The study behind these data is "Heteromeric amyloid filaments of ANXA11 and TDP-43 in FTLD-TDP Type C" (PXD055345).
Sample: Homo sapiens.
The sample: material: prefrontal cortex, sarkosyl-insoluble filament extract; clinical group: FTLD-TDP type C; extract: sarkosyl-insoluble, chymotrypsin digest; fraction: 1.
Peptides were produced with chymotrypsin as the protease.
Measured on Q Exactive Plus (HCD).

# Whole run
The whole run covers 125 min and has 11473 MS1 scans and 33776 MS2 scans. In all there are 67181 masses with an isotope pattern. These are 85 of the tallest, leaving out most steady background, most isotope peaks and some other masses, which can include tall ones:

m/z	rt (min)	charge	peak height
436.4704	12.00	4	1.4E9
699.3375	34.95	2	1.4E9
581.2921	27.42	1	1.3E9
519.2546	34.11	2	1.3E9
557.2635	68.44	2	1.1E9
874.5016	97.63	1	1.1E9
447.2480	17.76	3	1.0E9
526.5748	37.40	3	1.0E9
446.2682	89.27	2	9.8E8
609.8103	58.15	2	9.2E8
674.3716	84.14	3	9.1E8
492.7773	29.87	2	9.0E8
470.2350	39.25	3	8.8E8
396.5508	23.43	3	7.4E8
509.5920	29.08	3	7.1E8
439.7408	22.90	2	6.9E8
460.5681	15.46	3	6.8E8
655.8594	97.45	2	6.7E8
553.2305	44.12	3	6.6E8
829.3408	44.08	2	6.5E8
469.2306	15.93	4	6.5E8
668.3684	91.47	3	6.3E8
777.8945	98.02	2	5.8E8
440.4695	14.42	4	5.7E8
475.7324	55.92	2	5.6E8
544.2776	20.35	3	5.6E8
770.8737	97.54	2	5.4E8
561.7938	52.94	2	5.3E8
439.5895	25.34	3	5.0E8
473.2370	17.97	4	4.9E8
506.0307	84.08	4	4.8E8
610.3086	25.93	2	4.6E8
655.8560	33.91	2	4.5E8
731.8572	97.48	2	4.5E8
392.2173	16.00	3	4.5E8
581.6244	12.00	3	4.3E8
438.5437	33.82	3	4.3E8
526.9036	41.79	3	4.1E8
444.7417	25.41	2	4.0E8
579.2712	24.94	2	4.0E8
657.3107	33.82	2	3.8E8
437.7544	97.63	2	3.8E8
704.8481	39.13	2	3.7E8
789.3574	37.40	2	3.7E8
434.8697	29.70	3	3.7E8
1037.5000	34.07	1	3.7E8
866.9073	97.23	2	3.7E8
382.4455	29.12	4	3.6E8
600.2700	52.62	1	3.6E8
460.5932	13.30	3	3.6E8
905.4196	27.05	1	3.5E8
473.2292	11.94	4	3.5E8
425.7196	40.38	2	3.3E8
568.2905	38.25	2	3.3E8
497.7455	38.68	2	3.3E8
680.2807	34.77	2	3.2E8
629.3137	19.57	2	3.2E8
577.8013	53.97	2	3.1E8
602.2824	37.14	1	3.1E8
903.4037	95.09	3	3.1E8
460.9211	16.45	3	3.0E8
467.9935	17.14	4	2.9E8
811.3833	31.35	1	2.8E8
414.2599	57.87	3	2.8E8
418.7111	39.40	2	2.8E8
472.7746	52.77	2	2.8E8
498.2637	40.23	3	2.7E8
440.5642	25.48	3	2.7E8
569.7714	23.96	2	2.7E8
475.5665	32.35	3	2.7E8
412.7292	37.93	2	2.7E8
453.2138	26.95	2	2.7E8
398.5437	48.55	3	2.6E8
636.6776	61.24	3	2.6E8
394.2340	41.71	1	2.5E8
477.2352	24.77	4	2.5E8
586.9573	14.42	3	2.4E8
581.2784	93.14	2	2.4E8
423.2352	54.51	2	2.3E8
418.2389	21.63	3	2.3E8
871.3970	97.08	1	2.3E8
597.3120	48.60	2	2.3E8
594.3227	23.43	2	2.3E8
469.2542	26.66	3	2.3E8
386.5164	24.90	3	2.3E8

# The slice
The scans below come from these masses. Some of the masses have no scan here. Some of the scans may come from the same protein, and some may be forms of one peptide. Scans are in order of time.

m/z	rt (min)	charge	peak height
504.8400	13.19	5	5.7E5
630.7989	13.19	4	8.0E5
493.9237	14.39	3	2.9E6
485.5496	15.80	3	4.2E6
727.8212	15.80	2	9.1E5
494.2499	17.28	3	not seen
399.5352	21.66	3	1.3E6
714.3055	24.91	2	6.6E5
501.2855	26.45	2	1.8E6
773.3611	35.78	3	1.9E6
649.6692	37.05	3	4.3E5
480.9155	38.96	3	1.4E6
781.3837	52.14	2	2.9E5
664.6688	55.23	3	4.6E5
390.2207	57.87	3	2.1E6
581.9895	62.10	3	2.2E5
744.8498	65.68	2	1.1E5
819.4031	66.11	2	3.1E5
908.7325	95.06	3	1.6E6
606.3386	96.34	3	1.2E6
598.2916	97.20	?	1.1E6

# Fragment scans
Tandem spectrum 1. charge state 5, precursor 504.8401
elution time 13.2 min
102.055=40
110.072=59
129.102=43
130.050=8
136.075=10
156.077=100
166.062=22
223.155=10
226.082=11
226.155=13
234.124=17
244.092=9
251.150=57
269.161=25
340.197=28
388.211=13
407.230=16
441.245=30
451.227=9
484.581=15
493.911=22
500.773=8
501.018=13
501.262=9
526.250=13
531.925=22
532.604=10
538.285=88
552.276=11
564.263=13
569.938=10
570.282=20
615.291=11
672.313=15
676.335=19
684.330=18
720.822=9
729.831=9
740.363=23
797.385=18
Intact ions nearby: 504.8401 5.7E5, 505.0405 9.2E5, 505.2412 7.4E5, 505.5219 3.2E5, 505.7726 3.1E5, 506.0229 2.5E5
Peptide candidates:
* IHHGPSHSRVNEQNNENETALH, 99%
Source protein: Ankyrin repeat and sterile alpha motif domain-containing protein 1B (ANKS1B, Q7Z6G8)
Fragment matches: 102.055 imm E | 110.072 imm H | 156.077 y1 | 223.155 a2 | 226.082 internal-NE-H2O | 244.092 internal-NE | 251.150 b2 | 269.161 y2 | 340.197 y3 | 388.211 b3 | 441.245 y4 | 451.227 b12+++ | 493.911 b13+++ | 531.925 b14+++ | 552.276 y5-H2O | 569.938 b15+++ | 570.282 y5 | 676.335 b12++ | 684.330 y6 | 740.363 b13++ | 797.385 b14++

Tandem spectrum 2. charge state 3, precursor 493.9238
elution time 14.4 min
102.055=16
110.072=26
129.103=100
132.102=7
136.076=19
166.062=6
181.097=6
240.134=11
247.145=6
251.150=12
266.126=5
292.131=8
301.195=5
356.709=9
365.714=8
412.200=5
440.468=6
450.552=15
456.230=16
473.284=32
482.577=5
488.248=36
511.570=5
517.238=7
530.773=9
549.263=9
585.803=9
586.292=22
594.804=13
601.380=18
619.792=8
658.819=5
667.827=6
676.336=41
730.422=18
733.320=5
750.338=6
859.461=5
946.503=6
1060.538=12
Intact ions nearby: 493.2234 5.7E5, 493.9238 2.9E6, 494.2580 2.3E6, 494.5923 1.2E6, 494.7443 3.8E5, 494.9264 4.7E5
Peptide candidates:
* KYQNSEEKARNL, 99%
Source protein: Shootin-1 (SHTN1, A0MZ66)
Fragment matches: 102.055 imm E | 132.102 y1 | 136.076 imm Y | 292.131 internal-YQ | 301.195 y5++ | 356.709 y6-H2O++ | 365.714 y6++ | 473.284 y4 | 488.248 precursor-NH3+++ | 517.238 b4-NH3 | 530.773 y9++ | 585.803 y10-H2O++ | 586.292 y10-NH3++ | 594.804 y10++ | 601.380 y5 | 667.827 y11-NH3++ | 676.336 y11++ | 730.422 y6 | 733.320 b6-NH3 | 750.338 b6 | 859.461 y7 | 946.503 y8 | 1060.538 y9

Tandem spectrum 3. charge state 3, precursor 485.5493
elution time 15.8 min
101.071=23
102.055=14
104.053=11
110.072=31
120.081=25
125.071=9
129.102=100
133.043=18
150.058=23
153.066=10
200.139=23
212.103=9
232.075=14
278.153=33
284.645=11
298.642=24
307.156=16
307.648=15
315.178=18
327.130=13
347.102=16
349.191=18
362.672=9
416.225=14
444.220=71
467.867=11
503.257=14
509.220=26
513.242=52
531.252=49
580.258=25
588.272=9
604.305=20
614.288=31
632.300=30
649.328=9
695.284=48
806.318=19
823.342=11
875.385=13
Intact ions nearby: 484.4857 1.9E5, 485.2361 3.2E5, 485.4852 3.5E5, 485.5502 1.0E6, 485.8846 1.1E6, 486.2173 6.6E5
Peptide candidates:
* RGTESTQDAC(cam)AKM, 99%
Source protein: Ankyrin repeat and sterile alpha motif domain-containing protein 1B (ANKS1B, Q7Z6G8) (or a close relative)
Fragment matches: 101.071 imm Q | 102.055 imm E | 104.053 imm M | 133.043 imm C(cam) | 150.058 y1 | 200.139 internal-AK | 232.075 internal-AC(cam) | 278.153 y2 | 307.648 b6-H2O++ | 315.178 b3 | 347.102 internal-DAC(cam) | 349.191 y3 | 416.225 a4 | 444.220 b4 | 503.257 a5 | 509.220 y4 | 513.242 b5-H2O | 531.252 b5 | 580.258 y5 | 604.305 a6 | 614.288 b6-H2O | 632.300 b6 | 695.284 y6 | 806.318 y7-NH3 | 823.342 y7 | 875.385 b8

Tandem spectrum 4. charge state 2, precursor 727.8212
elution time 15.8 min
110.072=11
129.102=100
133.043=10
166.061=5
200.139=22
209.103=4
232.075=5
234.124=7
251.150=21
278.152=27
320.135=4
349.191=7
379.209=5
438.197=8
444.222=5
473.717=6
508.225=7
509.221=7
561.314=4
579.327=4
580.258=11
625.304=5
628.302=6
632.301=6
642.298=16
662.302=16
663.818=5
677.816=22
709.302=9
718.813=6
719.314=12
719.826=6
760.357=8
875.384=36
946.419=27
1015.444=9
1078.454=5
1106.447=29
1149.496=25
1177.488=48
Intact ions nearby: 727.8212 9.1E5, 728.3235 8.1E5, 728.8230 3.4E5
The same neutral mass as scan 3, at another charge and at about the same time. Shared peaks include scan 3's b4, b6, b8, y2, y3, y4 and y5.
Peptide candidates:
* RGTESTQDAC(cam)AKM, 99%
Source protein: Ankyrin repeat and sterile alpha motif domain-containing protein 1B (ANKS1B, Q7Z6G8) (or a close relative)
Fragment matches: 133.043 imm C(cam) | 200.139 internal-AK | 232.075 internal-AC(cam) | 278.152 y2 | 349.191 y3 | 438.197 b8++ | 444.222 b4 | 473.717 b9++ | 509.221 y4 | 580.258 y5 | 632.301 b6 | 718.813 precursor-H2O++ | 719.314 precursor-NH3++ | 760.357 b7 | 875.384 b8 | 946.419 b9 | 1078.454 a10 | 1106.447 b10 | 1149.496 a11 | 1177.488 b11

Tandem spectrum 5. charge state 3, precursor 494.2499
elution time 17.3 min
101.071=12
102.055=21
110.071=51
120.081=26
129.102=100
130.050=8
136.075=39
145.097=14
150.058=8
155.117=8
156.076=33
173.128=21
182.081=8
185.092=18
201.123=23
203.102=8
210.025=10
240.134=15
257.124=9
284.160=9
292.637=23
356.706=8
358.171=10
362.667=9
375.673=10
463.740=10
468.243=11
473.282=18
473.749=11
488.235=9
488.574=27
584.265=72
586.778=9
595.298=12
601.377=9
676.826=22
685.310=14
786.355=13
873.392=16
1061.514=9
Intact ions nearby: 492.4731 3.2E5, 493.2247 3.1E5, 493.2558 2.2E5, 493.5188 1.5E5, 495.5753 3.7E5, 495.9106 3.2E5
Against scan 2, the neutral mass is about 0.98 Da heavier. Recurring here: that scan's y4 and y5. Moved by the same mass, divided by the ion's charge: scan 2's y9 to 1061.514, y10++ to 595.298, y11++ to 676.826.
Peptide candidates:
* KYQN(deam)SEEKARNL, 95%
Source protein: Shootin-1 (SHTN1, A0MZ66)
Fragment matches: 101.071 imm Q | 102.055 imm E | 136.075 imm Y | 356.706 y6-H2O++ | 473.282 y4 | 473.749 y8++ | 488.574 precursor-NH3+++ | 586.778 y10-NH3++ | 595.298 y10++ | 601.377 y5 | 676.826 y11++ | 1061.514 y9

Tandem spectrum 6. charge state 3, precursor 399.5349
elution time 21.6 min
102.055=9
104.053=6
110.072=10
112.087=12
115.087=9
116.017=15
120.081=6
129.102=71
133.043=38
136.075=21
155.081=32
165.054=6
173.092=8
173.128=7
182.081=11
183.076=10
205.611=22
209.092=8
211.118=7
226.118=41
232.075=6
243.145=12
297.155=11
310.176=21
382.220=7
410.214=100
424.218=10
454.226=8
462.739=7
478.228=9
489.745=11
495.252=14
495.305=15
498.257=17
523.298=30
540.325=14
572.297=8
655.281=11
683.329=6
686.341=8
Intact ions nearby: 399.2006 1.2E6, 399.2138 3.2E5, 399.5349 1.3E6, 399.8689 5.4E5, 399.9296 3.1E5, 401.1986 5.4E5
Peptide candidates:
* EAARIC(cam)ANKY with an M+1 precursor, 99%
Source protein: Large ribosomal subunit protein uL16 (RPL10, P27635) (or a close relative)
Fragment matches: 102.055 a1 | 112.087 imm R-NH3 | 133.043 imm C(cam) | 136.075 imm Y | 173.092 a2 | 182.081 y1 | 183.076 b2-H2O | 205.611 b4-H2O++ | 232.075 internal-C(cam)A | 243.145 internal-NK | 310.176 y2 | 410.214 b4-H2O | 424.218 y3 | 454.226 y7-NH3++ | 462.739 y7++ | 478.228 y4-NH3 | 489.745 y8-NH3++ | 495.252 y4 | 498.257 y8++ | 523.298 b5-H2O | 655.281 y5 | 683.329 b6-H2O

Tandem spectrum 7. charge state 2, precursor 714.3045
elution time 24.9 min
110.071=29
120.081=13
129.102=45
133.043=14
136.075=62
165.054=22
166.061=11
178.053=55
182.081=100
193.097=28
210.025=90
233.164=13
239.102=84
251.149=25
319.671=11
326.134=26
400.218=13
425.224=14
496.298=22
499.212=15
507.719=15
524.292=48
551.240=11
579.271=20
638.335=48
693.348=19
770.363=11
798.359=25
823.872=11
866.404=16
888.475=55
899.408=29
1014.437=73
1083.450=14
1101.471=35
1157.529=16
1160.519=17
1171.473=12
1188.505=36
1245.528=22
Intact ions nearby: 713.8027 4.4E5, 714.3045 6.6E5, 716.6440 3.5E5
Peptide candidates:
* RGPNVNC(cam)TDSSGY with an M+1 precursor, 99%
Source protein: Ankyrin repeat and sterile alpha motif domain-containing protein 1B (ANKS1B, Q7Z6G8)
Fragment matches: 133.043 imm C(cam) | 136.075 imm Y | 182.081 y1 | 239.102 y2 | 319.671 b6++ | 326.134 y3 | 425.224 b4 | 496.298 a5 | 499.212 b9-NH3++ | 507.719 b9++ | 524.292 b5 | 551.240 b10++ | 638.335 b6 | 798.359 b7 | 899.408 b8 | 1014.437 b9 | 1083.450 b10-H2O | 1101.471 b10 | 1171.473 b11-NH3 | 1188.505 b11 | 1245.528 b12

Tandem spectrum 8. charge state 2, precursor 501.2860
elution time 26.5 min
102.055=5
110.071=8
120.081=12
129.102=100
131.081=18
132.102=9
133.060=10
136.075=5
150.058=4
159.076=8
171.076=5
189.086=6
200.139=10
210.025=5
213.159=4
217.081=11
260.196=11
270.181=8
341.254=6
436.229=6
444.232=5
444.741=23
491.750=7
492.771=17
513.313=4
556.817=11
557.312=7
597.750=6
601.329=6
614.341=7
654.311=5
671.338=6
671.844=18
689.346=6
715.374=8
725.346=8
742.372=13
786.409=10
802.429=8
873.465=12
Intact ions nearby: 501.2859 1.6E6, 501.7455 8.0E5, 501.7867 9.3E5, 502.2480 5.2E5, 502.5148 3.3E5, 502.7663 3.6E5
Peptide candidates:
* KALDENAKL, 99%
Source protein: Shootin-1 (SHTN1, A0MZ66)
Fragment matches: 102.055 imm E | 132.102 y1 | 200.139 b2 | 260.196 y2 | 492.771 precursor-NH3++ | 654.311 b6-NH3 | 671.338 b6 | 689.346 y6 | 725.346 b7-NH3 | 742.372 b7 | 802.429 y7 | 873.465 y8

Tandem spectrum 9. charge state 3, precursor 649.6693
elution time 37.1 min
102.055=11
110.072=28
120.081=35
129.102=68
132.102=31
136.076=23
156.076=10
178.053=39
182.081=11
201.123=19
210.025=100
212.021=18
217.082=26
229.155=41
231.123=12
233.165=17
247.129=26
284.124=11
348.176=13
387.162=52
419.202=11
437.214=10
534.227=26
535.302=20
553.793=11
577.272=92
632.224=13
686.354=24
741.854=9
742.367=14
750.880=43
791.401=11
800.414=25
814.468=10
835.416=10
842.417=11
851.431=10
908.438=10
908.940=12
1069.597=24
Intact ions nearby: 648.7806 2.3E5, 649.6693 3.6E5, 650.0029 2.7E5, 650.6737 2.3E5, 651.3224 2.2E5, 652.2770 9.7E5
Peptide candidates:
* KKEKATQPETTEEVTDL, 90%
Source protein: Shootin-1 (SHTN1, A0MZ66)
Fragment matches: 102.055 imm E | 129.102 b2++ | 132.102 y1 | 247.129 y2 | 348.176 y3 | 686.354 b12++ | 742.367 b13-NH3++ | 750.880 b13++ | 800.414 b14++ | 842.417 b15-NH3++

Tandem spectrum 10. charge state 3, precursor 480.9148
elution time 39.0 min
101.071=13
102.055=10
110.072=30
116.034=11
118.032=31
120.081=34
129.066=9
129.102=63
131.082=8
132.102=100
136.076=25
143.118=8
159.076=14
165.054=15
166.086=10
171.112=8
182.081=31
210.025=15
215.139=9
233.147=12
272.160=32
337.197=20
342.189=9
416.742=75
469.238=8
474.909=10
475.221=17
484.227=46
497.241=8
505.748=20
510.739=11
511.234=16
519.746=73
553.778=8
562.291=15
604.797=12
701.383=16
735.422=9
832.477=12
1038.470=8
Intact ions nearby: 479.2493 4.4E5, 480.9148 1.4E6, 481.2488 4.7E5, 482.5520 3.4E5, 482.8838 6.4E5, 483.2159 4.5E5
Peptide candidates:
* KVEEEHTNAIGTL, 90%
Source protein: Acyl-coenzyme A thioesterase 13 (ACOT13, Q9NPJ3)
Fragment matches: 102.055 imm E | 110.072 imm H | 131.082 internal-GT-CO | 132.102 y1 | 143.118 internal-IG-CO | 159.076 internal-GT | 171.112 internal-IG | 215.139 y2-H2O | 233.147 y2 | 272.160 y3-H2O | 474.909 precursor-H2O+++ | 475.221 b8-H2O++ | 484.227 b8++ | 510.739 b9-H2O++ | 511.234 b9-NH3++ | 519.746 b9++ | 604.797 b11++ | 1038.470 b9

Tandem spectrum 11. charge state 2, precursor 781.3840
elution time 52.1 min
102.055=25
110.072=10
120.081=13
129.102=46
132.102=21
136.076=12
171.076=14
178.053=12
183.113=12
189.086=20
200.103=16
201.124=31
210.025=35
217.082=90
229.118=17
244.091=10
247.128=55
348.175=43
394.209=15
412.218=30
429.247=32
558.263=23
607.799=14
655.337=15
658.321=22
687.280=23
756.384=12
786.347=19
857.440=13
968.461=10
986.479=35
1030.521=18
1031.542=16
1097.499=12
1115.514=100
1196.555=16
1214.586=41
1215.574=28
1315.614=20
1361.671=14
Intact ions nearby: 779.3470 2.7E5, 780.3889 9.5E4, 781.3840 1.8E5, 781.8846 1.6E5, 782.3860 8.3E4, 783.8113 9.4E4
Compared with scan 9, the neutral mass is about 385.23 Da lighter. Shared peaks include that scan's y1, y2 and y3. Moved by the same mass, divided by the ion's charge: that scan's b13++ to 558.263 (b10++ here), b14++ to 607.799 (b11++ here).
Peptide candidates:
* KATQPETTEEVTDL, 99%
Source protein: Shootin-1 (SHTN1, A0MZ66)
Fragment matches: 102.055 imm E | 132.102 y1 | 183.113 b2-NH3 | 189.086 internal-TD-CO | 201.124 internal-VT | 217.082 internal-TD | 229.118 y2-H2O | 247.128 y2 | 348.175 y3 | 412.218 b4-NH3 | 429.247 b4 | 558.263 b10++ | 607.799 b11++ | 655.337 b6 | 658.321 b12++ | 687.280 internal-PETTEE | 756.384 b7 | 857.440 b8 | 968.461 b9-H2O | 986.479 b9 | 1097.499 b10-H2O | 1115.514 b10 | 1214.586 b11 | 1315.614 b12

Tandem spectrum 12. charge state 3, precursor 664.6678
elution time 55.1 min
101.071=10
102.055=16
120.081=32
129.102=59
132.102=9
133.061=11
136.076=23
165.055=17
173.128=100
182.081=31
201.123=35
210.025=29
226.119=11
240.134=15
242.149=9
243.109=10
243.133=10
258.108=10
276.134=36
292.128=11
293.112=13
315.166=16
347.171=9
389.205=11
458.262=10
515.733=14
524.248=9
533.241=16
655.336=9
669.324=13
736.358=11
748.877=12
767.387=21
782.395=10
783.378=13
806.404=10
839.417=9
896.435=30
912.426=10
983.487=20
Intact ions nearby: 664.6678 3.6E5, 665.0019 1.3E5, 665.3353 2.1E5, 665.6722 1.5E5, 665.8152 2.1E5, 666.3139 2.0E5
Peptide candidates:
* SINPQKDEALETEKVQY, 90%
Source protein: Beta-centractin (ACTR1B, P42025)
Fragment matches: 101.071 imm Q | 102.055 imm E | 136.076 imm Y | 173.128 a2 | 182.081 y1 | 201.123 b2 | 226.119 internal-PQ | 243.133 internal-LE | 292.128 y2-H2O | 293.112 y2-NH3 | 315.166 b3 | 458.262 internal-TEKV | 669.324 internal-PQKDEA | 767.387 y6 | 839.417 y14++ | 896.435 y7 | 983.487 b9

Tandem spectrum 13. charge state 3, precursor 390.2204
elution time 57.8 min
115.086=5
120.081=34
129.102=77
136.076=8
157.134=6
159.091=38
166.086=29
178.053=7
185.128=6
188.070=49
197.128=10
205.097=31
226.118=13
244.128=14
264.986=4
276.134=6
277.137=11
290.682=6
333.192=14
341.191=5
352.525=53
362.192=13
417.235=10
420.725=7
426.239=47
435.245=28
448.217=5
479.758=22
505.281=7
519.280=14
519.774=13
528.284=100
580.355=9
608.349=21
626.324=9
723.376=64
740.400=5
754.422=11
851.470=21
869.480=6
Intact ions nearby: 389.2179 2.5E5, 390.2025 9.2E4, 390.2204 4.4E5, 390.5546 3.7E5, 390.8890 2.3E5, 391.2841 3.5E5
Peptide candidates:
* IPSRGPLDKW, 99%
Source protein: Large ribosomal subunit protein uL16 (RPL10, P27635)
Fragment matches: 159.091 imm W | 205.097 y1 | 333.192 y2 | 341.191 internal-PSR | 352.525 y9+++ | 448.217 y3 | 479.758 y8++ | 519.280 y9-H2O++ | 519.774 y9-NH3++ | 528.284 y9++ | 580.355 a6 | 608.349 b6

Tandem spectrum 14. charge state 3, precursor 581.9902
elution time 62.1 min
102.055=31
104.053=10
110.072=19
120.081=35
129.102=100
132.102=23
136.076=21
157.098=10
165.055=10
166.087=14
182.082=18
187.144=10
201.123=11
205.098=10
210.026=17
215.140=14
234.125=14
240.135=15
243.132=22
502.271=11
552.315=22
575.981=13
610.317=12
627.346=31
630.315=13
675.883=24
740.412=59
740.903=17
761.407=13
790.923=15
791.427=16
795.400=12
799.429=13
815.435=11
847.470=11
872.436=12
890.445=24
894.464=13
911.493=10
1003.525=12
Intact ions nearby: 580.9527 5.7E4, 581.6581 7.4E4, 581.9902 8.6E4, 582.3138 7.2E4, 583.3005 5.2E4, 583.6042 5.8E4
Peptide candidates:
* KQQLELLEEDKKEL with an M+1 precursor, 90%
Source protein: Shootin-1 (SHTN1, A0MZ66)
Fragment matches: 102.055 imm E | 120.081 b2-H2O++ | 132.102 y1 | 240.135 b2-NH3 | 243.132 y2-H2O | 502.271 y8++ | 575.981 precursor-NH3+++ | 610.317 b5-NH3 | 627.346 b5 | 761.407 y6 | 799.429 y13-NH3++ | 872.436 y7-H2O | 890.445 y7 | 1003.525 y8

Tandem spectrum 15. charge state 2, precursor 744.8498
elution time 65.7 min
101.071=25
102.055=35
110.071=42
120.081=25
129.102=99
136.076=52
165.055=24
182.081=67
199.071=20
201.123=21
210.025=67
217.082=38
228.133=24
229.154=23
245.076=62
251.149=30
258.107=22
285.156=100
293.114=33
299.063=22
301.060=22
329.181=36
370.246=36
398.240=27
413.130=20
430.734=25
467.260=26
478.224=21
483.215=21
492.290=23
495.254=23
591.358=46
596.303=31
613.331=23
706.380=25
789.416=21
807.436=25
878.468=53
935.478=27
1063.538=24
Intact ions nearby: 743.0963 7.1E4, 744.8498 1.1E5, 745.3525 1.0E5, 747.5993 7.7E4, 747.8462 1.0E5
Peptide candidates:
* HLQLVDTAGQDEY, 99%
Source protein: GTP-binding protein Rheb (RHEB, Q15382)
Fragment matches: 101.071 imm Q | 102.055 imm E | 110.071 imm H | 136.076 imm Y | 182.081 y1 | 251.149 b2 | 293.114 y2-H2O | 430.734 b8-H2O++ | 492.290 b4 | 591.358 b5 | 706.380 b6 | 789.416 b7-H2O | 807.436 b7 | 878.468 b8 | 935.478 b9 | 1063.538 b10

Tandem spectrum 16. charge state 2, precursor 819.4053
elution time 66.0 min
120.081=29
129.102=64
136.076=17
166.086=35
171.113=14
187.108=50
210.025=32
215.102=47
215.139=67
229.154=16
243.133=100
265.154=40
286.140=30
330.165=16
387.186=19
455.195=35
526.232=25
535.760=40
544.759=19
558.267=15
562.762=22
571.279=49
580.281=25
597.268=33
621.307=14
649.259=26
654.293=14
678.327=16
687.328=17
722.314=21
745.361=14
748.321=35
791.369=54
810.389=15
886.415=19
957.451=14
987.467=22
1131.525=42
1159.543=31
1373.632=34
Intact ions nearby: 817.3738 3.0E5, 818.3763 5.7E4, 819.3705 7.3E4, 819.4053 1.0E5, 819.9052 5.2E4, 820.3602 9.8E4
Peptide candidates:
* LESSAKENQTAVDVF, 99%
Source protein: GTP-binding protein Rheb (RHEB, Q15382)
Fragment matches: 120.081 imm F | 166.086 y1 | 171.113 internal-AV | 187.108 internal-VD-CO | 215.102 internal-VD | 215.139 a2 | 243.133 b2 | 265.154 y2 | 286.140 internal-AVD | 330.165 b3 | 387.186 internal-TAVD | 535.760 b10-H2O++ | 544.759 b10++ | 571.279 b11-H2O++ | 580.281 b11++ | 621.307 b12-NH3++ | 678.327 b13-H2O++ | 687.328 b13++ | 745.361 b7 | 810.389 precursor-H2O++ | 987.467 b9 | 1159.543 b11 | 1373.632 b13

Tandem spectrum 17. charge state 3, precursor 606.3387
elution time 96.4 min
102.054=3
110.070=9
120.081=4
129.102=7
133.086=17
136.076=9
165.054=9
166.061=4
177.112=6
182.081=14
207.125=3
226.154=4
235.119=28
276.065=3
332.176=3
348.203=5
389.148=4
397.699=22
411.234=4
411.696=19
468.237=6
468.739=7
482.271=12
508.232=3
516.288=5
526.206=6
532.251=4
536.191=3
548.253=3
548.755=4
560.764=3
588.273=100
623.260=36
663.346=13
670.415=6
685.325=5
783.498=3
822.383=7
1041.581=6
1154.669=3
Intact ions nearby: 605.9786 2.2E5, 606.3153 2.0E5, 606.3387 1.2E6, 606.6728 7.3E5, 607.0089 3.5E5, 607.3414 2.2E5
Peptide candidates:
* TKILDVLEEIPKNAAY, 90%
Source protein: NADH dehydrogenase [ubiquinone] 1 alpha subcomplex subunit 5 (NDUFA5, Q16718)
Fragment matches: 102.054 imm E | 136.076 imm Y | 182.081 y1 | 332.176 y6++ | 663.346 y6 | 670.415 b6 | 783.498 b7 | 1041.581 b9 | 1154.669 b10

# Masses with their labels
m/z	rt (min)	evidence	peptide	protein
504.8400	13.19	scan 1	IHHGPSHSRVNEQNNENETALH	ANKS1B
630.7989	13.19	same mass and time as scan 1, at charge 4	IHHGPSHSRVNEQNNENETALH	ANKS1B
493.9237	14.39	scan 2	KYQNSEEKARNL	SHTN1
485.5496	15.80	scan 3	RGTESTQDAC(cam)AKM	ANKS1B (or a close relative)
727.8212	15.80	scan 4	RGTESTQDAC(cam)AKM	ANKS1B (or a close relative)
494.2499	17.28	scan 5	KYQN(deam)SEEKARNL	SHTN1
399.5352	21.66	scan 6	EAARIC(cam)ANKY with an M+1 precursor	RPL10 (or a close relative)
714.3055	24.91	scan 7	RGPNVNC(cam)TDSSGY with an M+1 precursor	ANKS1B
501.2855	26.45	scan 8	KALDENAKL	SHTN1
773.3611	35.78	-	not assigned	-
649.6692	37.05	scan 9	KKEKATQPETTEEVTDL	SHTN1
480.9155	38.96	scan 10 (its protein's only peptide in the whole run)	KVEEEHTNAIGTL	ACOT13 (rests on one peptide)
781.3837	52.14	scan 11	KATQPETTEEVTDL	SHTN1
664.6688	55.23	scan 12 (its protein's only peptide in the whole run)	SINPQKDEALETEKVQY	ACTR1B (rests on one peptide)
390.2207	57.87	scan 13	IPSRGPLDKW	RPL10
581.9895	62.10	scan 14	KQQLELLEEDKKEL with an M+1 precursor	SHTN1
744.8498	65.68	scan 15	HLQLVDTAGQDEY	RHEB
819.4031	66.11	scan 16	LESSAKENQTAVDVF	RHEB
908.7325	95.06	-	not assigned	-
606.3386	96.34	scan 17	TKILDVLEEIPKNAAY	NDUFA5
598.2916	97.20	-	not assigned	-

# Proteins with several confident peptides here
- Scans 1, 3, 4 and 7: 3 peptides of Ankyrin repeat and sterile alpha motif domain-containing protein 1B (ANKS1B, Q7Z6G8). These scans cover residues 48-60, 112-133 and 1076-1088 of its 1248 residues. 1 of the peptides could also come from a close relative.
- Scans 2, 5, 8, 9, 11 and 14: 5 peptides of Shootin-1 (SHTN1, A0MZ66). These scans cover residues 264-272, 307-320, 323-334 and 389-405 of its 631 residues.
- Scans 6 and 13: 2 peptides of Large ribosomal subunit protein uL16 (RPL10, P27635). These scans cover residues 66-75 and 200-209 of its 214 residues. 1 of the peptides could also come from a close relative.
- Scans 15 and 16: 2 peptides of GTP-binding protein Rheb (RHEB, Q15382). These scans cover residues 55-67 and 146-160 of its 184 residues.